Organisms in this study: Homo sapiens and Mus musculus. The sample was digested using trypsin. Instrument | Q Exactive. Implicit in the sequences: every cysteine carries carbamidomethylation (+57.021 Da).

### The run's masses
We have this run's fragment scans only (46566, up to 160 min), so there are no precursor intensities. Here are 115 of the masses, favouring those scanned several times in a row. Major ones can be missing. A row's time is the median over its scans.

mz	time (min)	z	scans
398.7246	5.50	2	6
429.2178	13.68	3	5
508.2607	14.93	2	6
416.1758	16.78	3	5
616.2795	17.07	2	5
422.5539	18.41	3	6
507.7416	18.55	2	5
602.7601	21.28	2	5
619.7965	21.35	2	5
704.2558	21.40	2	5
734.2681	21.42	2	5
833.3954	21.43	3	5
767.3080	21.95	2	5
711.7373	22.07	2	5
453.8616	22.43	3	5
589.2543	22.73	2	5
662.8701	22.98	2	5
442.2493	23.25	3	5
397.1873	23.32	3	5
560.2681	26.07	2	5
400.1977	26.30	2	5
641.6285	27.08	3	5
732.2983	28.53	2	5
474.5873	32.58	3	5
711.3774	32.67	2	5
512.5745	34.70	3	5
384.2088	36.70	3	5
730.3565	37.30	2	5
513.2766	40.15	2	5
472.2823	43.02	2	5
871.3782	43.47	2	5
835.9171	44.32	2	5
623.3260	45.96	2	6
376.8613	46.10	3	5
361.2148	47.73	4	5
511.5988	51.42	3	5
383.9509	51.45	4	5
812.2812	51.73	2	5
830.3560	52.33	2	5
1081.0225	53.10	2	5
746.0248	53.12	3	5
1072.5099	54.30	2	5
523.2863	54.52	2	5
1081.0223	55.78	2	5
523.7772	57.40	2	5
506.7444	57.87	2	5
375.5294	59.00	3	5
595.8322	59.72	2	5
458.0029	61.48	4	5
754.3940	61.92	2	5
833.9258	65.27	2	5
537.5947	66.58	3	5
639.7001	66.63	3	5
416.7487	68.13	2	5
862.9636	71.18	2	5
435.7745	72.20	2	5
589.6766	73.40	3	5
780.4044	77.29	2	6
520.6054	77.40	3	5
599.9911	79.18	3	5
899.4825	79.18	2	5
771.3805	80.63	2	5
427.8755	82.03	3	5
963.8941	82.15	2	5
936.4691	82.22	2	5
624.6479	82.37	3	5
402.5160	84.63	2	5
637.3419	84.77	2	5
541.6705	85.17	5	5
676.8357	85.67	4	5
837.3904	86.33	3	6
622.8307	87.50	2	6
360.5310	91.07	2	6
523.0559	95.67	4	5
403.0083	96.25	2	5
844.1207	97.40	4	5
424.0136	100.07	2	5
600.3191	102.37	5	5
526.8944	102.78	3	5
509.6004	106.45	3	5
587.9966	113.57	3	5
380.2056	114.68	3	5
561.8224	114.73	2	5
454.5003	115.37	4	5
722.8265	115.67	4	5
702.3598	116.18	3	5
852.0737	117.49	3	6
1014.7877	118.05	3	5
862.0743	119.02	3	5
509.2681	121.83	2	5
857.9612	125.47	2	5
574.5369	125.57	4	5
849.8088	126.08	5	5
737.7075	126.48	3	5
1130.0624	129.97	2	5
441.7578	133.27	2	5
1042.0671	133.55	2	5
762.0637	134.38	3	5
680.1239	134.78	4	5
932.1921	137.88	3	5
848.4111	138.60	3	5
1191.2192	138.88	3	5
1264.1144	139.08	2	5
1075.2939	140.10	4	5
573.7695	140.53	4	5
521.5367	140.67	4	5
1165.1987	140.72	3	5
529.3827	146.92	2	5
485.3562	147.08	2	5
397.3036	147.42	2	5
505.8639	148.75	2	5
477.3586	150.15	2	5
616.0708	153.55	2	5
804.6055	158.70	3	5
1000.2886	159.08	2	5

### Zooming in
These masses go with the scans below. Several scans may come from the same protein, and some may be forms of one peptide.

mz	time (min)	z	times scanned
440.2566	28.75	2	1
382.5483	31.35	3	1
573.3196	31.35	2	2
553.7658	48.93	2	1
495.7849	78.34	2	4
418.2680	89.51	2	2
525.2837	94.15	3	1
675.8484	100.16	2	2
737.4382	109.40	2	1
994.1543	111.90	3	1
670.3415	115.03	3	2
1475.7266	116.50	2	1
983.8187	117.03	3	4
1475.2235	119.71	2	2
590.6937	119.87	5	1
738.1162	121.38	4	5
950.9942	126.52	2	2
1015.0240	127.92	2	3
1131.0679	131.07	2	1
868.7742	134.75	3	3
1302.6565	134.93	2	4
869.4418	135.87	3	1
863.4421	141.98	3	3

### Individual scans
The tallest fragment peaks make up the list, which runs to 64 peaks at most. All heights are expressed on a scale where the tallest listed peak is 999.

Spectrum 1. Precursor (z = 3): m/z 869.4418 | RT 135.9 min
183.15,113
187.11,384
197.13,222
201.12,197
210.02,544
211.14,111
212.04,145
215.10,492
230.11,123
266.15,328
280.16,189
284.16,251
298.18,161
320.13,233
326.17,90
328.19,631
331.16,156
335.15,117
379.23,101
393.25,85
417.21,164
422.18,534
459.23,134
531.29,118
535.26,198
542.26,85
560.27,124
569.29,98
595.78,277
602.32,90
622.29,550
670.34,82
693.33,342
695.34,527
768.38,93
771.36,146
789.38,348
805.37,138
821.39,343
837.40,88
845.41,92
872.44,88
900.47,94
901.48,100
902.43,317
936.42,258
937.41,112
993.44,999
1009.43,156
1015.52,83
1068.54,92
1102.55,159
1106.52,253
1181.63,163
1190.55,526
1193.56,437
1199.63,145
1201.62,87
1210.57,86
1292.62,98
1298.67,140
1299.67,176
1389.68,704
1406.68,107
Peak assignments: 266.15 [internal PVS-H2O], 280.16 [internal PLS-H2O], 284.16 [internal PVS], 298.18 [internal PLS], 335.15 [y(2)], 422.18 [y(3)], 535.26 [y(4)], 569.29 [internal PVSLGD], 622.29 [y(5)], 693.33 [y(6)], 695.34 [y(13)^2], 821.39 [y(7)], 900.47 [y(17)^2], 936.42 [y(8)], 993.44 [y(9)], 1106.52 [y(10)], 1193.56 [y(11)], 1292.62 [y(12)], 1389.68 [y(13)]
ID: DFLMAQTPLSLPVSLGDQASISCR [0.90]

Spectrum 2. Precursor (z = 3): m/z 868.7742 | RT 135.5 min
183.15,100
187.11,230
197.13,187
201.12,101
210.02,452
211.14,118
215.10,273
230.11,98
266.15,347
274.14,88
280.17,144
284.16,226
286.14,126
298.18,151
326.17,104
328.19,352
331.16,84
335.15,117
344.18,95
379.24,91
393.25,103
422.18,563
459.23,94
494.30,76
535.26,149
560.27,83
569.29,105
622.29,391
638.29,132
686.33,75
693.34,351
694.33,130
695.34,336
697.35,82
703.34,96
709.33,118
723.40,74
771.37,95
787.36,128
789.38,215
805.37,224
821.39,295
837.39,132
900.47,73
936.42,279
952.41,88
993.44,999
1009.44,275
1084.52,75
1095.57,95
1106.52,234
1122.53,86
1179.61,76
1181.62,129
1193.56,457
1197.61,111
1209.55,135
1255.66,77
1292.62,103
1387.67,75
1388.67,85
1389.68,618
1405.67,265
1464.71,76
Peak assignments: 183.15 [internal LP-CO], 187.11 [a(2)], 197.13 [internal PV], 201.12 [internal LS], 211.14 [internal LP], 215.10 [b(2)], 230.11 [internal TQ], 266.15 [internal PVS-H2O], 280.17 [internal SLP-H2O], 284.16 [internal PVS], 286.14 [internal LGD], 298.18 [internal SLP], 328.19 [b(3)], 331.16 [internal TQT], 335.15 [y(2)], 422.18 [y(3)], 459.23 [b(4)], 535.26 [y(4)], 560.27 [b(5)], 569.29 [internal PVSLGD], 622.29 [y(5)], 686.33 [y(13)-H2O^2], 693.34 [y(6)], 695.34 [y(13)^2], 771.37 [b(7)-H2O], 789.38 [b(7)], 821.39 [y(7)], 936.42 [y(8)], 993.44 [y(9)], 1084.52 [b(10)-H2O], 1106.52 [y(10)], 1193.56 [y(11)], 1197.61 [b(11)-H2O], 1292.62 [y(12)], 1389.68 [y(13)]
ID: DVLMTQTP[+15.9949]LSLPVSLGDQASISCR [0.65]; alternatively DVLM[+15.9949]TQTPLSLPVSLGDQASISCR [0.25]; alternatively DVLMTQTPLSLP[+15.9949]VSLGDQASISCR [0.05]
The site of the modification is ambiguous.

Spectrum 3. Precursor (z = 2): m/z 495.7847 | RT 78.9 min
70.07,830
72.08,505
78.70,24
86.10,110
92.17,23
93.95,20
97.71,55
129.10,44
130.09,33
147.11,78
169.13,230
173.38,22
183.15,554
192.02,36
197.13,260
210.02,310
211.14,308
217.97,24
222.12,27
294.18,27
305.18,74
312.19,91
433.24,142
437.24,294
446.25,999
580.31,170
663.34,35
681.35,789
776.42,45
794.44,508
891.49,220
Peak assignments: 70.07 [imm(P)], 72.08 [imm(V)], 86.10 [imm(L/I)], 129.10 [y(1)-H2O], 130.09 [y(1)-NH3], 147.11 [y(1)], 169.13 [a(2)], 183.15 [internal PL-CO], 197.13 [b(2)], 211.14 [internal PL], 294.18 [internal PLT-H2O], 305.18 [y(3)], 312.19 [internal PLT], 433.24 [y(5)], 437.24 [y(9)-H2O^2], 446.25 [y(9)^2], 580.31 [y(6)], 663.34 [y(7)-H2O], 681.35 [y(7)], 776.42 [y(8)-H2O], 794.44 [y(8)], 891.49 [y(9)]
ID: VPLTFGAGTK [0.99]

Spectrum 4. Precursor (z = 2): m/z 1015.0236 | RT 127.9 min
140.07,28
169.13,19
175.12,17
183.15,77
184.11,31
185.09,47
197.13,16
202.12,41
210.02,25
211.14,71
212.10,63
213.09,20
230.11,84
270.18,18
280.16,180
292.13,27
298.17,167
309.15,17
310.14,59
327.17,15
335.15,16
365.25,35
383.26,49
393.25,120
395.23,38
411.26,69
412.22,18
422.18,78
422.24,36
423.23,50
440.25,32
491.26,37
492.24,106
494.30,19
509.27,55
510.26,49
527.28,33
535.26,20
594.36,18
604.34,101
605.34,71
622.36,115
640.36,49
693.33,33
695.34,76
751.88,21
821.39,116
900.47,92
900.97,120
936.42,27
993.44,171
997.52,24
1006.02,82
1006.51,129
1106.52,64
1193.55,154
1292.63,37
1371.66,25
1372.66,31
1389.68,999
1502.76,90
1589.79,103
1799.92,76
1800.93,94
Against scan 1, this peptide measures about 577.27 Da lighter. Recurring here: scan 1's y(8), y(9), y(10), y(11), y(12), y(13), y(13)^2 and y(17)^2.
Peak assignments: 169.13 [internal PV-CO], 175.12 [y(1)], 183.15 [internal PL-CO], 197.13 [internal PV], 202.12 [a(2)], 211.14 [internal PL], 212.10 [b(2)-H2O], 213.09 [b(2)-NH3], 230.11 [b(2)], 280.16 [internal PLS-H2O], 298.17 [internal PLS], 309.15 [b(3)-H2O], 310.14 [b(3)-NH3], 327.17 [b(3)], 335.15 [y(2)], 411.26 [internal PLSL], 422.18 [y(3)], 422.24 [b(4)-H2O], 423.23 [b(4)-NH3], 440.25 [b(4)], 509.27 [b(5)-H2O], 510.26 [b(5)-NH3], 527.28 [b(5)], 535.26 [y(4)], 640.36 [b(6)], 693.33 [y(6)], 695.34 [y(13)^2], 751.88 [y(14)^2], 821.39 [y(7)], 900.47 [y(17)^2], 900.97 [y(17)^2 isotope], 936.42 [y(8)], 993.44 [y(9)], 1006.02 [precursor-H2O^2], 1006.51 [precursor-NH3^2], 1106.52 [y(10)], 1193.55 [y(11)], 1292.63 [y(12)], 1371.66 [y(13)-H2O], 1372.66 [y(13)-NH3], 1389.68 [y(13)], 1502.76 [y(14)], 1589.79 [y(15)], 1799.92 [y(17)], 1800.93 [y(17) isotope]
ID: QTPLSLPVSLGDQASISCR [0.99]

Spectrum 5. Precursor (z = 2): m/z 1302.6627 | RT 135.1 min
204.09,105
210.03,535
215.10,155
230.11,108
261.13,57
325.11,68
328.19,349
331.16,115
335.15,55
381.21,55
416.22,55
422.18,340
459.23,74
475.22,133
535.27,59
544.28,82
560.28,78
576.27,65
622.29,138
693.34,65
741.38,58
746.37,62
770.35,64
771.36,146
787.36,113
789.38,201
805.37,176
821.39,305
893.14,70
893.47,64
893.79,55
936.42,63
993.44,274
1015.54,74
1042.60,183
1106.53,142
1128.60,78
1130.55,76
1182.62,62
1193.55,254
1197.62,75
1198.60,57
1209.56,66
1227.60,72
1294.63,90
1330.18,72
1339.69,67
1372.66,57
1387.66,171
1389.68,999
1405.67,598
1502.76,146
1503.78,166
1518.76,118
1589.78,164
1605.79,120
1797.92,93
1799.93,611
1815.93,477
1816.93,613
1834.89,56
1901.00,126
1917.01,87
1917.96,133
Against scan 4, this peptide measures about 575.28 Da heavier. Recurring here: that scan's y(8), y(9), y(10), y(11), y(13), y(14), y(15) and y(17). Moved by the same mass: scan 4's b(2) to 805.37 (b(7) here).
Peak assignments: 215.10 [b(2)], 230.11 [internal TQ], 261.13 [internal LM[+15.9949]], 328.19 [b(3)], 331.16 [internal TQT], 335.15 [y(2)], 422.18 [y(3)], 475.22 [b(4)], 535.27 [y(4)], 576.27 [b(5)], 622.29 [y(5)], 693.34 [y(6)], 741.38 [b(7)-CH4SO], 787.36 [b(7)-H2O], 805.37 [b(7)], 821.39 [y(7)], 936.42 [y(8)], 993.44 [y(9)], 1106.53 [y(10)], 1130.55 [y(21)-NH3^2], 1193.55 [y(11)], 1197.62 [b(11)-H2O], 1198.60 [b(11)-NH3], 1372.66 [y(13)-NH3], 1389.68 [y(13)], 1502.76 [y(14)], 1589.78 [y(15)], 1799.93 [y(17)], 1901.00 [y(18)]
ID: DVLM[+15.9949]TQTPLSLPVSLGDQASISCR [0.80]; alternatively DIVM[+15.9949]TQTPLSLPVSLGDQASISCR [0.05]
The evidence is split between these peptides.

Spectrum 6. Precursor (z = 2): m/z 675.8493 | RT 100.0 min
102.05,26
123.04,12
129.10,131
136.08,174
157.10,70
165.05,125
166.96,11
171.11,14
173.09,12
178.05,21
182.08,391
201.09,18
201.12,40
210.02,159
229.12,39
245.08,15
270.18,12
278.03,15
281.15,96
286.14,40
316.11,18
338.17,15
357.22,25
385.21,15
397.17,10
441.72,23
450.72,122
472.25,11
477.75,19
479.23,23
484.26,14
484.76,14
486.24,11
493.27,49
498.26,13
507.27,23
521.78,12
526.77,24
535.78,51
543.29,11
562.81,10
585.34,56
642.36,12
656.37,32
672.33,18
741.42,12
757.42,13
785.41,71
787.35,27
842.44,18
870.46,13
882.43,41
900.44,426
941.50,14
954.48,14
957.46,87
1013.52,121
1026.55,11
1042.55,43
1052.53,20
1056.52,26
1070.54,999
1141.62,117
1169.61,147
Peak assignments: 102.05 [imm(E)], 129.10 [internal GV-CO], 136.08 [imm(Y)], 157.10 [internal GV], 171.11 [internal LG], 173.09 [internal EA-CO], 182.08 [y(1)], 201.09 [internal EA], 201.12 [b(2)], 229.12 [internal VE], 245.08 [internal ED], 270.18 [internal LGV], 281.15 [y(2)], 286.14 [internal DLG], 316.11 [internal AED], 338.17 [y(3)], 357.22 [b(3)], 385.21 [internal DLGV], 441.72 [b(8)-H2O^2], 450.72 [b(8)^2], 472.25 [internal SRVE], 498.26 [b(9)-H2O^2], 507.27 [b(9)^2], 526.77 [b(10)-H2O^2], 535.78 [b(10)^2], 585.34 [b(5)], 656.37 [b(6)], 757.42 [a(7)], 785.41 [b(7)], 882.43 [b(8)-H2O], 900.44 [b(8)], 1013.52 [b(9)], 1042.55 [a(10)], 1052.53 [b(10)-H2O], 1070.54 [b(10)], 1141.62 [a(11)], 1169.61 [b(11)]
ID: ISRVEAEDLGVY [0.99]

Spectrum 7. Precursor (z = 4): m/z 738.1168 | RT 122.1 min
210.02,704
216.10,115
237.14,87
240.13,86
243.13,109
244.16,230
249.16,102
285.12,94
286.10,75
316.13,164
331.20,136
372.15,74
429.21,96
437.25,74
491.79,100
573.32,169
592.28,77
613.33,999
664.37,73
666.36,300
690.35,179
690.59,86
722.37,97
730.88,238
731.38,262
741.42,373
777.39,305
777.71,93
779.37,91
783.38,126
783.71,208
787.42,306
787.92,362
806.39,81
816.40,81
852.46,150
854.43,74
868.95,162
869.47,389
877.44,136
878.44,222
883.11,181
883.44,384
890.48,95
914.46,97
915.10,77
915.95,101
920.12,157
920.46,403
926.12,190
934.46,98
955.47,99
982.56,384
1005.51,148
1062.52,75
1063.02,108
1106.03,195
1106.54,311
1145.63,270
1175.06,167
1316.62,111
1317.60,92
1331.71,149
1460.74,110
Peak assignments: 216.10 [internal SQ], 243.13 [internal LE], 244.16 [y(2)], 285.12 [b(3)-H2O], 286.10 [b(3)-NH3], 316.13 [internal EW], 331.20 [y(3)], 372.15 [b(4)-H2O], 429.21 [internal LEW], 437.25 [internal SIVH], 491.79 [y(9)^2], 573.32 [y(10)^2], 592.28 [internal YLEW], 613.33 [y(6)], 666.36 [y(11)^2], 722.37 [y(12)-NH3^2], 730.88 [y(12)^2], 731.38 [y(12)^2 isotope], 741.42 [y(7)], 783.38 [y(20)^3], 783.71 [y(20)^3 isotope], 787.42 [y(13)^2], 787.92 [y(13)^2 isotope], 816.40 [y(21)^3], 852.46 [y(8)-NH3], 868.95 [y(14)^2], 883.11 [y(23)^3], 883.44 [y(23)^3 isotope], 982.56 [y(9)], 1005.51 [y(17)^2], 1062.52 [y(18)^2], 1063.02 [y(18)^2 isotope], 1106.03 [y(19)^2], 1106.54 [y(19)^2 isotope], 1145.63 [y(10)], 1331.71 [y(11)], 1460.74 [y(12)]
ID: SSQSIVHSNGN[+0.9840]TYLEWYLQKPGQSPK [0.50]; alternatively SSQSIVHSN[+0.9840]GNTYLEWYLQKPGQSPK [0.45]
The site of the modification is ambiguous.

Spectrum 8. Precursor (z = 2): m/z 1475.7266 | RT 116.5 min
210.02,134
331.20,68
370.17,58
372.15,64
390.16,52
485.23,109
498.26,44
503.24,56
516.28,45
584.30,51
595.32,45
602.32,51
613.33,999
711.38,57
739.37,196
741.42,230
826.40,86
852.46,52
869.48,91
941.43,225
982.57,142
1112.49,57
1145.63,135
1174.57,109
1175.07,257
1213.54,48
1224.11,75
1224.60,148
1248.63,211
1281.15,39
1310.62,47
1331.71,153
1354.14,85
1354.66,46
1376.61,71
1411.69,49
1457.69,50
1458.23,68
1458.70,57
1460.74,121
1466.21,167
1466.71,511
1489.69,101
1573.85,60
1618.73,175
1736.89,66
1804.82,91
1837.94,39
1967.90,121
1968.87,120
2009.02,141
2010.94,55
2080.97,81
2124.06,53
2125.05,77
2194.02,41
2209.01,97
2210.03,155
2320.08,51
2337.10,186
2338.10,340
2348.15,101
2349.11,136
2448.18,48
Peak assignments: 331.20 [y(3)], 370.17 [internal PGQS], 372.15 [b(4)-H2O], 390.16 [b(4)], 485.23 [b(5)-H2O], 498.26 [y(5)-H2O], 503.24 [b(5)], 516.28 [y(5)], 584.30 [b(6)-H2O], 595.32 [y(6)-H2O], 602.32 [b(6)], 613.33 [y(6)], 711.38 [a(7)], 739.37 [b(7)], 741.42 [y(7)], 826.40 [b(8)], 852.46 [y(8)-NH3], 869.48 [y(8)], 941.43 [b(9)], 982.57 [y(9)], 1112.49 [b(11)], 1145.63 [y(10)], 1174.57 [y(20)^2], 1175.07 [y(20)^2 isotope], 1213.54 [b(12)], 1224.11 [y(21)^2], 1331.71 [y(11)], 1376.61 [b(13)], 1460.74 [y(12)], 1466.21 [precursor-H2O^2], 1466.71 [precursor-NH3^2], 1489.69 [b(14)], 1573.85 [y(13)], 1618.73 [b(15)], 1736.89 [y(14)], 1804.82 [b(16)], 1837.94 [y(15)], 1967.90 [b(17)], 2009.02 [y(17)], 2080.97 [b(18)], 2124.06 [y(18)], 2194.02 [y(19)-NH3], 2209.01 [b(19)], 2210.03 [b(19) isotope], 2320.08 [b(20)-NH3], 2337.10 [b(20)], 2338.10 [b(20) isotope], 2348.15 [y(20)]
ID: SSQSIVHSN[+0.9840]GNTYLEWYLQKPGQSPK at M+1 [0.90]

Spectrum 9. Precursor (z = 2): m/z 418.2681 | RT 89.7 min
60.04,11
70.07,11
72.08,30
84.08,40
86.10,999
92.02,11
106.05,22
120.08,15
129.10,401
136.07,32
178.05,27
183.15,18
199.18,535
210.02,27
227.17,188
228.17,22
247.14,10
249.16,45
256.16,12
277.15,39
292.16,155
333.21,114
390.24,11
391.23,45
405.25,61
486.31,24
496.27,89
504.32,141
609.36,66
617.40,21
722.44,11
Peak assignments: 60.04 [imm(S)], 72.08 [imm(V)], 84.08 [imm(K-NH3)], 86.10 [imm(L/I)], 106.05 [y(1)], 136.07 [imm(Y)], 199.18 [a(2)], 227.17 [b(2)], 249.16 [internal IY-CO], 277.15 [internal IY], 292.16 [internal YK], 333.21 [y(3)], 390.24 [internal LIY], 391.23 [internal YKV], 405.25 [internal IYK], 496.27 [y(4)], 504.32 [internal IYKV], 609.36 [y(5)], 722.44 [y(6)]
ID: LLIYKVS [0.85]; alternatively LIYLVSK [0.10]
The evidence is split between these peptides.

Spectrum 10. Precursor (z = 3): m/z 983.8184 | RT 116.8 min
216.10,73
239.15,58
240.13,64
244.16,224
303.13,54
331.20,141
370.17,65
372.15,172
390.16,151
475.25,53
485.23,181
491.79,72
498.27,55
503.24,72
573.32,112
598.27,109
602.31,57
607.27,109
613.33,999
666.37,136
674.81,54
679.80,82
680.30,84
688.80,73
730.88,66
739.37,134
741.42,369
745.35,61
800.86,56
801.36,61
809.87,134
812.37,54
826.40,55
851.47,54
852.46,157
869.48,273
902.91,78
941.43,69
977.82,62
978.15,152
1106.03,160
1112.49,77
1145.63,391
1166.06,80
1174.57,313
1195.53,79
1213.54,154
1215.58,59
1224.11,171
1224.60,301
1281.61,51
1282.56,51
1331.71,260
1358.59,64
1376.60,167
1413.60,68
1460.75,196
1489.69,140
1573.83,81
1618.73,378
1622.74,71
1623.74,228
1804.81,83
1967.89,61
Peak assignments: 216.10 [internal SQ], 244.16 [y(2)], 303.13 [b(3)], 331.20 [y(3)], 370.17 [internal PGQS], 372.15 [b(4)-H2O], 390.16 [b(4)], 475.25 [a(5)], 485.23 [b(5)-H2O], 491.79 [y(9)^2], 498.27 [y(5)-H2O], 503.24 [b(5)], 573.32 [y(10)^2], 598.27 [b(12)-H2O^2], 602.31 [b(6)], 607.27 [b(12)^2], 613.33 [y(6)], 679.80 [b(13)-H2O^2], 680.30 [b(13)-NH3^2], 688.80 [b(13)^2], 730.88 [y(12)^2], 739.37 [b(7)], 741.42 [y(7)], 745.35 [b(14)^2], 800.86 [b(15)-H2O^2], 801.36 [b(15)-NH3^2], 809.87 [b(15)^2], 826.40 [b(8)], 851.47 [y(8)-H2O], 852.46 [y(8)-NH3], 869.48 [y(8)], 902.91 [b(16)^2], 941.43 [b(9)], 1106.03 [y(19)^2], 1112.49 [b(11)], 1145.63 [y(10)], 1166.06 [y(20)-NH3^2], 1174.57 [y(20)^2], 1195.53 [b(12)-H2O], 1213.54 [b(12)], 1215.58 [y(21)-NH3^2], 1224.11 [y(21)^2], 1224.60 [y(21)^2 isotope], 1331.71 [y(11)], 1358.59 [b(13)-H2O], 1376.60 [b(13)], 1460.75 [y(12)], 1489.69 [b(14)], 1573.83 [y(13)], 1618.73 [b(15)], 1804.81 [b(16)], 1967.89 [b(17)]
ID: SSQSIVHSN[+0.9840]GNTYLEWYLQKPGQSPK [0.98]

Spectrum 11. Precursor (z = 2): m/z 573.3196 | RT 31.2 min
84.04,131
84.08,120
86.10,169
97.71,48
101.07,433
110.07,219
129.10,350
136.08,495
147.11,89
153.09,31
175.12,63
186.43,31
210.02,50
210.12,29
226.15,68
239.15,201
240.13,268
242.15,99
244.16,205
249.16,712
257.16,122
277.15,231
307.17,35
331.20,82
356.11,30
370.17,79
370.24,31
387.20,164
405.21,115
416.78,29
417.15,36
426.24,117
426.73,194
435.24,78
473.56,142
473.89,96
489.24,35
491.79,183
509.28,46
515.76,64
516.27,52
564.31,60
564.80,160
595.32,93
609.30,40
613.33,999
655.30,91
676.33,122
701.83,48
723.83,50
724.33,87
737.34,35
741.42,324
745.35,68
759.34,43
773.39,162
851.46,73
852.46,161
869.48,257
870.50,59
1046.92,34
Relative to scan 10, the neutral mass is about 1803.81 Da lighter. The peaks in common include that scan's y(2), y(3), y(6), y(7), y(8) and y(9)^2.
Peak assignments: 84.04 [imm(Q-NH3)], 84.08 [imm(K-NH3)], 86.10 [imm(L/I)], 101.07 [imm(Q)], 129.10 [y(1)-H2O], 136.08 [imm(Y)], 147.11 [y(1)], 226.15 [y(2)-H2O], 242.15 [internal LQ], 244.16 [y(2)], 249.16 [a(2)], 257.16 [internal QK], 277.15 [b(2)], 307.17 [y(6)^2], 331.20 [y(3)], 370.17 [internal PGQS], 370.24 [internal LQK], 387.20 [b(3)-H2O], 405.21 [b(3)], 426.24 [y(8)-H2O^2], 426.73 [y(8)-NH3^2], 435.24 [y(8)^2], 491.79 [y(9)^2], 516.27 [y(5)], 564.31 [precursor-H2O^2], 564.80 [precursor-NH3^2], 595.32 [y(6)-H2O], 613.33 [y(6)], 741.42 [y(7)], 851.46 [y(8)-H2O], 852.46 [y(8)-NH3], 869.48 [y(8)]
ID: YLQKPGQSPK [0.99]

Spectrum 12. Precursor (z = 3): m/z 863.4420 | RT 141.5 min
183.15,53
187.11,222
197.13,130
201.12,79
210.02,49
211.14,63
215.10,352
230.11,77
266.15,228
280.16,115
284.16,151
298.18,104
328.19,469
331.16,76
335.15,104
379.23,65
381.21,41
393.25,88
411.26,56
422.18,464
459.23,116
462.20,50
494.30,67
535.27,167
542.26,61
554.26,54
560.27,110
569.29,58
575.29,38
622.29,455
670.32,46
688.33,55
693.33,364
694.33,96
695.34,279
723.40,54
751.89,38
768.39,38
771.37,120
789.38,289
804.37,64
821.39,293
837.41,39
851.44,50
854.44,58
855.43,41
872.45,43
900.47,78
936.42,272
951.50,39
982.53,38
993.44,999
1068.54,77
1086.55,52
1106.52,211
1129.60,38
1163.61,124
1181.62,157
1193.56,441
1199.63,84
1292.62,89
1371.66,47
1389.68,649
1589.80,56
Against scan 4, the neutral mass is about 559.27 Da heavier. Recurring here: scan 4's y(10), y(11), y(12), y(13), y(13)^2, y(14)^2, y(15) and y(17)^2. Shifted by that mass: scan 4's b(2) to 789.38 (b(7) here), b(5) to 1086.55 (b(10) here), b(6) to 1199.63 (b(11) here).
Peak assignments: 183.15 [internal PL-CO], 187.11 [a(2)], 197.13 [internal PV], 201.12 [internal LS], 211.14 [internal PL], 215.10 [b(2)], 230.11 [internal TQ], 266.15 [internal PVS-H2O], 280.16 [internal PLS-H2O], 284.16 [internal PVS], 298.18 [internal PLS], 328.19 [b(3)], 331.16 [internal TQT], 335.15 [y(2)], 411.26 [internal PLSL], 422.18 [y(3)], 459.23 [b(4)], 462.20 [internal MTQT], 535.27 [y(4)], 542.26 [b(5)-H2O], 560.27 [b(5)], 569.29 [internal PVSLGD], 622.29 [y(5)], 670.32 [b(6)-H2O], 688.33 [b(6)], 693.33 [y(6)], 695.34 [y(13)^2], 751.89 [y(14)^2], 771.37 [b(7)-H2O], 789.38 [b(7)], 804.37 [y(7)-NH3], 821.39 [y(7)], 900.47 [y(17)^2], 936.42 [y(8)], 993.44 [y(9)], 1068.54 [b(10)-H2O], 1086.55 [b(10)], 1106.52 [y(10)], 1181.62 [b(11)-H2O], 1193.56 [y(11)], 1199.63 [b(11)], 1292.62 [y(12)], 1371.66 [y(13)-H2O], 1389.68 [y(13)], 1589.80 [y(15)]
ID: DVLMTQTPLSLPVSLGDQASISCR [0.90]; alternatively DIVMTQTPLSLPVSLGDQASISCR [0.10]
The evidence is split between these peptides.

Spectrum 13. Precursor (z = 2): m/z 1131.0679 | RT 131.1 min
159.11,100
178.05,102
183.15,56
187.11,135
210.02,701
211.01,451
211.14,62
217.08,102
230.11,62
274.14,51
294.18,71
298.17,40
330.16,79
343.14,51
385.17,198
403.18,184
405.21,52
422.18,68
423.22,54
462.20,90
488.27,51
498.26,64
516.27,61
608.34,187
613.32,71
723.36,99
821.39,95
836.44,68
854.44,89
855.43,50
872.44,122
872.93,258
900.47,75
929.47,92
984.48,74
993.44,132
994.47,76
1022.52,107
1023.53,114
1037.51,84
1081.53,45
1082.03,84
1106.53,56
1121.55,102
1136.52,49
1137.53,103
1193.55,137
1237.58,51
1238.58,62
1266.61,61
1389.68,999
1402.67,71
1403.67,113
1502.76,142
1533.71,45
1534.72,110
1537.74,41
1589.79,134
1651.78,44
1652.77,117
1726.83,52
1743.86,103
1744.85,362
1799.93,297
Against scan 4, the neutral mass is about 232.09 Da heavier. The peaks in common include that scan's y(9), y(10), y(11), y(13), y(14), y(15), y(17) and y(17)^2. Shifted by that mass: scan 4's b(2) to 462.20 (b(4) here).
Peak assignments: 298.17 [internal PLS], 343.14 [b(3)-H2O], 422.18 [y(3)], 462.20 [b(4)], 821.39 [y(7)], 854.44 [b(8)-H2O], 855.43 [b(8)-NH3], 900.47 [y(17)^2], 993.44 [y(9)], 1106.53 [y(10)], 1193.55 [y(11)], 1389.68 [y(13)], 1502.76 [y(14)], 1589.79 [y(15)], 1799.93 [y(17)]
ID: MTQTPLSLPVSLGDQASISCR [0.90]

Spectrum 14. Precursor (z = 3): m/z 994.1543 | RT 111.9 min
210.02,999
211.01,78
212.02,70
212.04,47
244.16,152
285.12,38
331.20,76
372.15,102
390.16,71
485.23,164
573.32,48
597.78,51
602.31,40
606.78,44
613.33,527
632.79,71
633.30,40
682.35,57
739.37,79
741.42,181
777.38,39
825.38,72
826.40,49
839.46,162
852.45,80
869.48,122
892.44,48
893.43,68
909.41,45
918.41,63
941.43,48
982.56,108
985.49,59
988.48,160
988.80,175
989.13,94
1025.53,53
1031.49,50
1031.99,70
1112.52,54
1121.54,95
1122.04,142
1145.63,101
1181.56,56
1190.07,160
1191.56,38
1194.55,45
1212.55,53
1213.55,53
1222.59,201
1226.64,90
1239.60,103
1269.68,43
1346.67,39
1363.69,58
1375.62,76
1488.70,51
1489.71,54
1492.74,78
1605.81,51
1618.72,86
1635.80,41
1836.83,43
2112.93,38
Relative to scan 10, this peptide measures about 31.01 Da heavier. Shared peaks include scan 10's b(8), y(2), y(3), y(6), y(7), y(8), y(10) and y(10)^2. Moved by the same mass, divided by the ion's charge: that scan's b(16)^2 to 918.41, y(19)^2 to 1121.54, y(20)^2 to 1190.07, y(21)^2 to 1239.60.
Peak assignments: 244.16 [y(2)], 285.12 [b(3)-H2O], 331.20 [y(3)], 372.15 [b(4)-H2O], 390.16 [b(4)], 485.23 [b(5)-H2O], 573.32 [y(10)^2], 597.78 [b(12)-H2O^2], 602.31 [b(6)], 606.78 [b(12)^2], 613.33 [y(6)], 682.35 [y(11)^2], 739.37 [b(7)], 741.42 [y(7)], 826.40 [b(8)], 852.45 [y(8)-NH3], 869.48 [y(8)], 909.41 [b(16)-H2O^2], 918.41 [b(16)^2], 982.56 [y(9)], 988.48 [precursor-NH3^3], 1121.54 [y(19)^2], 1122.04 [y(19)^2 isotope], 1145.63 [y(10)], 1181.56 [y(20)-NH3^2], 1190.07 [y(20)^2], 1194.55 [b(12)-H2O], 1212.55 [b(12)], 1213.55 [b(12) isotope], 1239.60 [y(21)^2], 1346.67 [y(11)-NH3], 1363.69 [y(11)], 1375.62 [b(13)], 1488.70 [b(14)], 1489.71 [b(14) isotope], 1492.74 [y(12)], 1605.81 [y(13)]
ID: SSQSIVHSNGNTYLEW[+31.9898]YLQKPGQSPK [0.90]

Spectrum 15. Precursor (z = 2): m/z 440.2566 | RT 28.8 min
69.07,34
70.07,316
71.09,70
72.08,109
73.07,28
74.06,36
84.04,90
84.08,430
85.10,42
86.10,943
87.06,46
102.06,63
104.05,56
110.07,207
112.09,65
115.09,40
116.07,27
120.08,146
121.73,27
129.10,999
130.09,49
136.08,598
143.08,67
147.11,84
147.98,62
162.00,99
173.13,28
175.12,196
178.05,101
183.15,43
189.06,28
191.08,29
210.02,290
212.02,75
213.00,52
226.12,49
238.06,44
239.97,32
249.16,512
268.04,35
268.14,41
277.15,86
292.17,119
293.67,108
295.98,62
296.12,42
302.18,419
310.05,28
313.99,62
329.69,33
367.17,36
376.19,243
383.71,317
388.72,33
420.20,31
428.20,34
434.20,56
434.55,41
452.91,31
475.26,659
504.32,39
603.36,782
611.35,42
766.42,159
Peak assignments: 72.08 [imm(V)], 84.08 [imm(K-NH3)], 86.10 [imm(L/I)], 87.06 [imm(N)], 112.09 [imm(R-NH3)], 136.08 [imm(Y)], 175.12 [y(1)], 249.16 [a(2)], 277.15 [b(2)], 292.17 [internal YK], 293.67 [y(5)-NH3^2], 302.18 [y(5)^2], 376.19 [y(3)], 383.71 [y(6)^2], 475.26 [y(4)], 504.32 [b(4)], 603.36 [y(5)], 766.42 [y(6)]
ID: IYKVSNR [0.95]

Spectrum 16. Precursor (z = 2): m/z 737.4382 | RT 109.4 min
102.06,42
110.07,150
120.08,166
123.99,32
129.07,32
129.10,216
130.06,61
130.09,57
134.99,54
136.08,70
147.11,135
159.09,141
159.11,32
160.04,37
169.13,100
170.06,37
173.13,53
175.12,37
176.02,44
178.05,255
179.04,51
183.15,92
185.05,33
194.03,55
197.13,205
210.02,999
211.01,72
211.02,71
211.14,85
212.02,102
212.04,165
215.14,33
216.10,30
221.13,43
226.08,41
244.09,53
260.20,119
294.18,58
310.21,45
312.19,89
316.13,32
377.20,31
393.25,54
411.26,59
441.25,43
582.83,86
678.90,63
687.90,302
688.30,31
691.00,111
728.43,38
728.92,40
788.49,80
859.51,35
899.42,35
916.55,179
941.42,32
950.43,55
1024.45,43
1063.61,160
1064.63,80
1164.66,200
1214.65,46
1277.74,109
Relative to scan 3, the neutral mass is about 483.31 Da heavier. Recurring here: that scan's b(2) and y(1). Shifted by that mass, divided by the ion's charge: scan 3's y(3) to 788.49 (y(7) here), y(6) to 1063.61 (y(10) here), y(7) to 1164.66 (y(11) here), y(8) to 1277.74 (y(12) here), y(9)^2 to 687.90 (y(13)^2 here).
Peak assignments: 102.06 [imm(E)], 120.08 [imm(F)], 129.10 [y(1)-H2O], 130.09 [y(1)-NH3], 147.11 [y(1)], 169.13 [a(2)], 197.13 [b(2)], 260.20 [y(2)], 294.18 [internal PLT-H2O], 310.21 [b(3)], 312.19 [internal PLT], 393.25 [b(4)-H2O], 411.26 [b(4)], 582.83 [y(11)^2], 678.90 [y(13)-H2O^2], 687.90 [y(13)^2], 728.43 [precursor-H2O^2], 728.92 [precursor-NH3^2], 788.49 [y(7)], 1063.61 [y(10)], 1164.66 [y(11)], 1277.74 [y(12)]
ID: VPLTFGAGTKLELK [0.99]

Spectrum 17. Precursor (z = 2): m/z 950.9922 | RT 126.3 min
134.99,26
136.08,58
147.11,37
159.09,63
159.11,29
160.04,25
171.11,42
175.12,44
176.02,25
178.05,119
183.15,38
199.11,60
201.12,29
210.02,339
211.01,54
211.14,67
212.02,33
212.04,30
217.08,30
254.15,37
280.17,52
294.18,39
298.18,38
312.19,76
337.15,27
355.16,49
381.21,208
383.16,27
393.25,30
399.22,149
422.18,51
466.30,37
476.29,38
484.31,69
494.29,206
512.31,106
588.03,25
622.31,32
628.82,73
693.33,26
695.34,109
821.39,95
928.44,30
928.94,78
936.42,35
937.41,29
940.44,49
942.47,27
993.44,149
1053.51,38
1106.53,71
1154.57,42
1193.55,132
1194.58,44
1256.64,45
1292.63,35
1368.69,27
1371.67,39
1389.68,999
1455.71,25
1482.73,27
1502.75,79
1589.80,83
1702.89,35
Relative to scan 4, this peptide measures about 128.06 Da lighter. Shared peaks include scan 4's y(9), y(10), y(11), y(12), y(13), y(13)^2, y(14) and y(15). Moved by the same mass: that scan's b(3) to 199.11 (b(2) here), b(4) to 312.19 (b(3) here), b(5) to 399.22 (b(4) here), b(6) to 512.31 (b(5) here).
Peak assignments: 171.11 [a(2)], 175.12 [y(1)], 183.15 [internal PL-CO], 199.11 [b(2)], 201.12 [internal LS], 211.14 [internal PL], 280.17 [internal PLS-H2O], 294.18 [b(3)-H2O], 298.18 [internal PLS], 312.19 [b(3)], 381.21 [b(4)-H2O], 399.22 [b(4)], 422.18 [y(3)], 484.31 [a(5)], 494.29 [b(5)-H2O], 512.31 [b(5)], 622.31 [y(5)], 693.33 [y(6)], 695.34 [y(13)^2], 821.39 [y(7)], 936.42 [y(8)], 942.47 [precursor-NH3^2], 993.44 [y(9)], 1106.53 [y(10)], 1193.55 [y(11)], 1292.63 [y(12)], 1371.67 [y(13)-H2O], 1389.68 [y(13)], 1502.75 [y(14)], 1589.80 [y(15)], 1702.89 [y(16)]
ID: TPLSLPVSLGDQASISCR [0.99]

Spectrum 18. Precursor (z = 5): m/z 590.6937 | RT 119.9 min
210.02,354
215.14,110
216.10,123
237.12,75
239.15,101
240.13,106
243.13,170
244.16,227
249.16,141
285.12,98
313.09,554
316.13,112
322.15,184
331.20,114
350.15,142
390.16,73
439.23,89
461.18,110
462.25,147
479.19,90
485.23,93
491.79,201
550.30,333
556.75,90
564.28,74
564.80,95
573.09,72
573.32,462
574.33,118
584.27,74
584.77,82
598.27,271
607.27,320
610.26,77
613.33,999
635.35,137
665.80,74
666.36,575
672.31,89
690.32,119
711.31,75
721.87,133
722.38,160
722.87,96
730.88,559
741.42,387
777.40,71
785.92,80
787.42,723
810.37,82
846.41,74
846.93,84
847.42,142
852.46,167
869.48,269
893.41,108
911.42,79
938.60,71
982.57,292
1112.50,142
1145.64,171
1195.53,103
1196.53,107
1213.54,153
The same neutral mass as scan 10, in a different charge state, but 3 min later. Recurring here: that scan's y(3), y(6), y(7), y(8), y(9)^2, y(10), y(10)^2 and y(12)^2.
Peak assignments: 215.14 [internal LE-CO], 216.10 [internal SQ], 243.13 [internal LE], 244.16 [y(2)], 285.12 [b(3)-H2O], 316.13 [internal EW], 322.15 [internal WY-CO], 331.20 [y(3)], 350.15 [internal WY], 390.16 [b(4)], 461.18 [internal EWY-H2O], 479.19 [internal EWY], 485.23 [b(5)-H2O], 491.79 [y(9)^2], 556.75 [b(11)^2], 564.80 [y(10)-NH3^2], 573.32 [y(10)^2], 598.27 [b(12)-H2O^2], 607.27 [b(12)^2], 613.33 [y(6)], 666.36 [y(11)^2], 721.87 [y(12)-H2O^2], 722.38 [y(12)-H2O^2 isotope], 730.88 [y(12)^2], 741.42 [y(7)], 787.42 [y(13)^2], 852.46 [y(8)-NH3], 869.48 [y(8)], 982.57 [y(9)], 1112.50 [b(11)], 1145.64 [y(10)], 1195.53 [b(12)-H2O], 1196.53 [b(12)-H2O isotope], 1213.54 [b(12)]
ID: SSQSIVHSN[+0.9840]GNTYLEWYLQKPGQSPK [0.80]; alternatively SSQSIVHSNGN[+0.9840]TYLEWYLQKPGQSPK [0.10]
The site of the modification is ambiguous.

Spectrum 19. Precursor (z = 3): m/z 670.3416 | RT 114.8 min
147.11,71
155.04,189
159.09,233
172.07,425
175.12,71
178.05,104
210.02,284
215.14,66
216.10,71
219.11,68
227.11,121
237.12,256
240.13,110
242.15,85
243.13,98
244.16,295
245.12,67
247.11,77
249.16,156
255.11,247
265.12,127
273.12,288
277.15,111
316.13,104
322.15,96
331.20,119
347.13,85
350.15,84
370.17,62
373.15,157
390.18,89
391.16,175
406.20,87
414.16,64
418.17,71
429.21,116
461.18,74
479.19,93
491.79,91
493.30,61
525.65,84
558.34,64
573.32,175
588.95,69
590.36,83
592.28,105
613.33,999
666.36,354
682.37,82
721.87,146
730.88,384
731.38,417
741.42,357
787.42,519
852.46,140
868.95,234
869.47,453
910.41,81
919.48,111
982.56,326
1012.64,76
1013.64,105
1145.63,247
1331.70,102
Compared with scan 11, this peptide measures about 863.38 Da heavier. Recurring here: scan 11's y(1), y(2), y(3), y(6), y(7) and y(9)^2.
Peak assignments: 147.11 [y(1)], 155.04 [b(2)-NH3], 159.09 [imm(W)], 172.07 [b(2)], 215.14 [internal LE-CO], 216.10 [internal NT], 237.12 [internal TY-CO], 242.15 [internal LQ], 243.13 [internal LE], 244.16 [y(2)], 245.12 [a(3)], 247.11 [internal TY-H2O], 249.16 [internal YL-CO], 255.11 [b(3)-H2O], 265.12 [internal TY], 273.12 [b(3)], 277.15 [internal YL], 316.13 [internal EW], 322.15 [internal WY-CO], 331.20 [y(3)], 350.15 [internal WY], 370.17 [internal PGQS], 406.20 [internal YLE], 418.17 [b(4)-H2O], 429.21 [internal LEW], 461.18 [internal EWY-H2O], 479.19 [internal EWY], 491.79 [y(9)^2], 573.32 [y(10)^2], 592.28 [internal YLEW], 613.33 [y(6)], 666.36 [y(11)^2], 721.87 [y(12)-H2O^2], 730.88 [y(12)^2], 731.38 [y(12)^2 isotope], 741.42 [y(7)], 787.42 [y(13)^2], 852.46 [y(8)-NH3], 868.95 [y(14)^2], 919.48 [y(15)^2], 982.56 [y(9)], 1145.63 [y(10)], 1331.70 [y(11)]
ID: GNTYLEWYLQKPGQSPK [0.99]

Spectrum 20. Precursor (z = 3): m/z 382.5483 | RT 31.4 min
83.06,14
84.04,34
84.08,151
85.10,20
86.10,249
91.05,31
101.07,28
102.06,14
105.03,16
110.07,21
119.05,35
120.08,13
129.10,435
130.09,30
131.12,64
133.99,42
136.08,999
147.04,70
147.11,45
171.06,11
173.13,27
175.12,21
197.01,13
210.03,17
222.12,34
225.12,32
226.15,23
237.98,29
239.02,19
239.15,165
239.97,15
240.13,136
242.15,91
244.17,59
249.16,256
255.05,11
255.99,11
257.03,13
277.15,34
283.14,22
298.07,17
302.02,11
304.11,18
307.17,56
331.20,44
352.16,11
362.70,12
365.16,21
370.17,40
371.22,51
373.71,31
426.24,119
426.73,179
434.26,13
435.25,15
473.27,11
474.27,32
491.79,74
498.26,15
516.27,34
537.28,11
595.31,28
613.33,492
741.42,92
Same neutral mass as scan 11, in a different charge state and at about the same time. Recurring here: that scan's y(1), y(2), y(3), y(5), y(6), y(6)^2, y(7) and y(9)^2.
Peak assignments: 84.04 [imm(Q-NH3)], 84.08 [imm(K-NH3)], 86.10 [imm(L/I)], 101.07 [imm(Q)], 129.10 [y(1)-H2O], 130.09 [y(1)-NH3], 136.08 [imm(Y)], 147.11 [y(1)], 226.15 [y(2)-H2O], 242.15 [internal LQ], 244.17 [y(2)], 249.16 [a(2)], 277.15 [b(2)], 283.14 [internal PGQ], 307.17 [y(6)^2], 331.20 [y(3)], 362.70 [y(7)-NH3^2], 370.17 [internal PGQS], 371.22 [y(7)^2], 426.24 [y(8)-H2O^2], 426.73 [y(8)-NH3^2], 491.79 [y(9)^2], 498.26 [y(5)-H2O], 516.27 [y(5)], 595.31 [y(6)-H2O], 613.33 [y(6)], 741.42 [y(7)]
ID: YLQKPGQSPK [0.99]

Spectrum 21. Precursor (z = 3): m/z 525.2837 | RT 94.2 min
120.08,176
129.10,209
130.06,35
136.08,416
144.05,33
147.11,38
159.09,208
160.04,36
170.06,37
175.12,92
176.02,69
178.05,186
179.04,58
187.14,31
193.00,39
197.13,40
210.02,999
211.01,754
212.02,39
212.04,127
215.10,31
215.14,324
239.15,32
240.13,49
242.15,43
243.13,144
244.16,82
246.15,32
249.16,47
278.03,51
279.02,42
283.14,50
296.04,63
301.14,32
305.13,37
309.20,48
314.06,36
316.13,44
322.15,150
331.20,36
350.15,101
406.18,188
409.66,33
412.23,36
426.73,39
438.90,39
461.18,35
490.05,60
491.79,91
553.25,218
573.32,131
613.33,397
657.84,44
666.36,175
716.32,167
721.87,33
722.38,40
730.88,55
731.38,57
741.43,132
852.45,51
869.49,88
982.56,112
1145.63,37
Against scan 11, this peptide measures about 428.20 Da heavier. Shared peaks include scan 11's y(1), y(2), y(3), y(6), y(7), y(8) and y(9)^2.
Peak assignments: 129.10 [y(1)-H2O], 136.08 [imm(Y)], 147.11 [y(1)], 159.09 [imm(W)], 215.14 [a(2)], 243.13 [b(2)], 244.16 [y(2)], 331.20 [y(3)], 426.73 [y(8)-NH3^2], 491.79 [y(9)^2], 573.32 [y(10)^2], 613.33 [y(6)], 657.84 [y(11)-NH3^2], 666.36 [y(11)^2], 721.87 [y(12)-H2O^2], 722.38 [y(12)-H2O^2 isotope], 730.88 [y(12)^2], 731.38 [y(12)^2 isotope], 741.43 [y(7)], 852.45 [y(8)-NH3], 869.49 [y(8)], 982.56 [y(9)], 1145.63 [y(10)]
ID: LEWYLQKPGQSPK [0.99]

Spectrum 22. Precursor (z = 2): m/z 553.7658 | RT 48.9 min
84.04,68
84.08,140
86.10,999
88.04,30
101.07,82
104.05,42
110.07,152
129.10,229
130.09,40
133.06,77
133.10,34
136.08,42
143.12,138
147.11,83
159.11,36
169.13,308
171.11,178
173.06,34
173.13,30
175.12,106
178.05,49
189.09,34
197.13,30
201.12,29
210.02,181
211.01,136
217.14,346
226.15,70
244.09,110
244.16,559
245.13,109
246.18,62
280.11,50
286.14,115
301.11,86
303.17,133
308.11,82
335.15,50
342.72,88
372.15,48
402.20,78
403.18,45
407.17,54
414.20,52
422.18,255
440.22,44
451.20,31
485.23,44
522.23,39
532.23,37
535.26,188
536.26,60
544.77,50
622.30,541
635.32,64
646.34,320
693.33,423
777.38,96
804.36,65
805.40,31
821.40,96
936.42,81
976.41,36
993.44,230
Relative to scan 17, this peptide measures about 794.45 Da lighter. The peaks in common include that scan's y(1), y(3), y(5), y(6), y(7), y(8) and y(9).
Peak assignments: 84.04 [imm(Q-NH3)], 86.10 [imm(L/I)], 88.04 [imm(D)], 101.07 [imm(Q)], 143.12 [a(2)], 171.11 [b(2)], 173.06 [internal GD], 173.13 [internal SI-CO], 175.12 [y(1)], 201.12 [internal SI], 244.09 [internal DQ], 286.14 [b(3)], 301.11 [internal GDQ], 335.15 [y(2)], 372.15 [internal GDQA], 402.20 [y(7)-H2O^2], 414.20 [b(4)], 422.18 [y(3)], 485.23 [b(5)], 535.26 [y(4)], 544.77 [precursor-H2O^2], 622.30 [y(5)], 693.33 [y(6)], 804.36 [y(7)-NH3], 821.40 [y(7)], 936.42 [y(8)], 976.41 [y(9)-NH3], 993.44 [y(9)]
ID: LGDQASISCR [0.99]

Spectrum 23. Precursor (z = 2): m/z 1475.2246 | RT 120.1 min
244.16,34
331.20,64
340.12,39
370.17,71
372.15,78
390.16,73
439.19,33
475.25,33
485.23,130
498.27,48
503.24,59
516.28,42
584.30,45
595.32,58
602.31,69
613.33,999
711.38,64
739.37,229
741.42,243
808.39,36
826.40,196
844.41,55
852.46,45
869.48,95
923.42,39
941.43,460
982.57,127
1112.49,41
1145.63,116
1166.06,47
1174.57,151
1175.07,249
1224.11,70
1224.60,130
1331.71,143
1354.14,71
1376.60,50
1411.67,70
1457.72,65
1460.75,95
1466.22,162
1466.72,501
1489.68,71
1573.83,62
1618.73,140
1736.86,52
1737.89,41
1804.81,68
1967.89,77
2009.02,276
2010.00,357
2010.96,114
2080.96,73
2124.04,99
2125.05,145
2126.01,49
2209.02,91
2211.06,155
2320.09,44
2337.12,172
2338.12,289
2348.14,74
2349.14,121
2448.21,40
Same neutral mass as scan 10, at another charge, but 3 min later. Shared peaks include that scan's y(7), y(8), y(10), y(11), y(12), y(13), y(20)^2 and y(21)^2.
Peak assignments: 244.16 [y(2)], 331.20 [y(3)], 340.12 [internal HSN[+0.9840]], 370.17 [internal PGQS], 372.15 [b(4)-H2O], 390.16 [b(4)], 439.19 [internal VHSN[+0.9840]], 475.25 [a(5)], 485.23 [b(5)-H2O], 498.27 [y(5)-H2O], 503.24 [b(5)], 516.28 [y(5)], 584.30 [b(6)-H2O], 595.32 [y(6)-H2O], 602.31 [b(6)], 613.33 [y(6)], 711.38 [a(7)], 739.37 [b(7)], 741.42 [y(7)], 808.39 [b(8)-H2O], 826.40 [b(8)], 852.46 [y(8)-NH3], 869.48 [y(8)], 923.42 [b(9)-H2O], 941.43 [b(9)], 982.57 [y(9)], 1112.49 [b(11)], 1145.63 [y(10)], 1166.06 [y(20)-NH3^2], 1174.57 [y(20)^2], 1175.07 [y(20)^2 isotope], 1224.11 [y(21)^2], 1331.71 [y(11)], 1376.60 [b(13)], 1460.75 [y(12)], 1466.22 [precursor-H2O^2], 1466.72 [precursor-H2O^2 isotope], 1489.68 [b(14)], 1573.83 [y(13)], 1618.73 [b(15)], 1804.81 [b(16)], 1967.89 [b(17)], 2009.02 [y(17)], 2080.96 [b(18)], 2124.04 [y(18)], 2125.05 [y(18) isotope], 2209.02 [b(19)], 2211.06 [y(19)], 2320.09 [b(20)-NH3], 2337.12 [b(20)], 2338.12 [b(20) isotope], 2348.14 [y(20)], 2349.14 [y(20) isotope]
ID: SSQSIVHSN[+0.9840]GNTYLEWYLQKPGQSPK [0.99]

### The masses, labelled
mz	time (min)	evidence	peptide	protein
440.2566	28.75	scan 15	IYKVSNR	IgE L chain kappa (A0A0D5ZY64) (or a close relative)
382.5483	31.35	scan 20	YLQKPGQSPK	IgE L chain kappa (A0A0D5ZY64)
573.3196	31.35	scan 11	YLQKPGQSPK	IgE L chain kappa (A0A0D5ZY64)
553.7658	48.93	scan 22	LGDQASISCR	IgE L chain kappa (A0A0D5ZY64)
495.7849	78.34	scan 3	VPLTFGAGTK	IgE L chain kappa (A0A0D5ZY64)
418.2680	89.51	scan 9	LLIYKVS	IgE L chain kappa (A0A0D5ZY64) (or a close relative)
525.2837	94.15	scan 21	LEWYLQKPGQSPK	IgE L chain kappa (A0A0D5ZY64)
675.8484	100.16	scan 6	ISRVEAEDLGVY	IgE L chain kappa (A0A0D5ZY64)
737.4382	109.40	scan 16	VPLTFGAGTKLELK	IgE L chain kappa (A0A0D5ZY64)
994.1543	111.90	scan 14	SSQSIVHSNGNTYLEW[+31.9898]YLQKPGQSPK	IgE L chain kappa (A0A0D5ZY64)
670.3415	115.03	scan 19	GNTYLEWYLQKPGQSPK	IgE L chain kappa (A0A0D5ZY64)
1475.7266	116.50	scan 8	SSQSIVHSN[+0.9840]GNTYLEWYLQKPGQSPK at M+1	IgE L chain kappa (A0A0D5ZY64)
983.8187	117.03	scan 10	SSQSIVHSN[+0.9840]GNTYLEWYLQKPGQSPK	IgE L chain kappa (A0A0D5ZY64)
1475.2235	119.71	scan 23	SSQSIVHSN[+0.9840]GNTYLEWYLQKPGQSPK	IgE L chain kappa (A0A0D5ZY64)
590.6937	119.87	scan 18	SSQSIVHSN[+0.9840]GNTYLEWYLQKPGQSPK (site uncertain)	IgE L chain kappa (A0A0D5ZY64)
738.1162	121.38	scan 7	SSQSIVHSNGN[+0.9840]TYLEWYLQKPGQSPK (site uncertain)	IgE L chain kappa (A0A0D5ZY64)
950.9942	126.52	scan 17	TPLSLPVSLGDQASISCR	IgE L chain kappa (A0A0D5ZY64)
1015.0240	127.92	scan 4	QTPLSLPVSLGDQASISCR	IgE L chain kappa (A0A0D5ZY64)
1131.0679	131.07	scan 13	MTQTPLSLPVSLGDQASISCR	IgE L chain kappa (A0A0D5ZY64)
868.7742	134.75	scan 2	DVLMTQTP[+15.9949]LSLPVSLGDQASISCR (site uncertain)	IgE L chain kappa (A0A0D5ZY64)
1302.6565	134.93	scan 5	DVLM[+15.9949]TQTPLSLPVSLGDQASISCR (uncertain)	IgE L chain kappa (A0A0D5ZY64), if the peptide is right
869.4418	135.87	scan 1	DFLMAQTPLSLPVSLGDQASISCR	a variant or close relative of IgE L chain kappa (A0A0D5ZY64)
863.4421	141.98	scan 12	DVLMTQTPLSLPVSLGDQASISCR	IgE L chain kappa (A0A0D5ZY64)

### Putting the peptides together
- Scans 1, 2, 3, 4, 6, 7, 8, 9, 10, 11, 12, 13, 14, 15, 16, 17, 18, 19, 20, 21, 22 and 23: 15 peptides of IgE L chain kappa (A0A0D5ZY64, Mus musculus) or of its close relatives. Scan 5 may belong here too.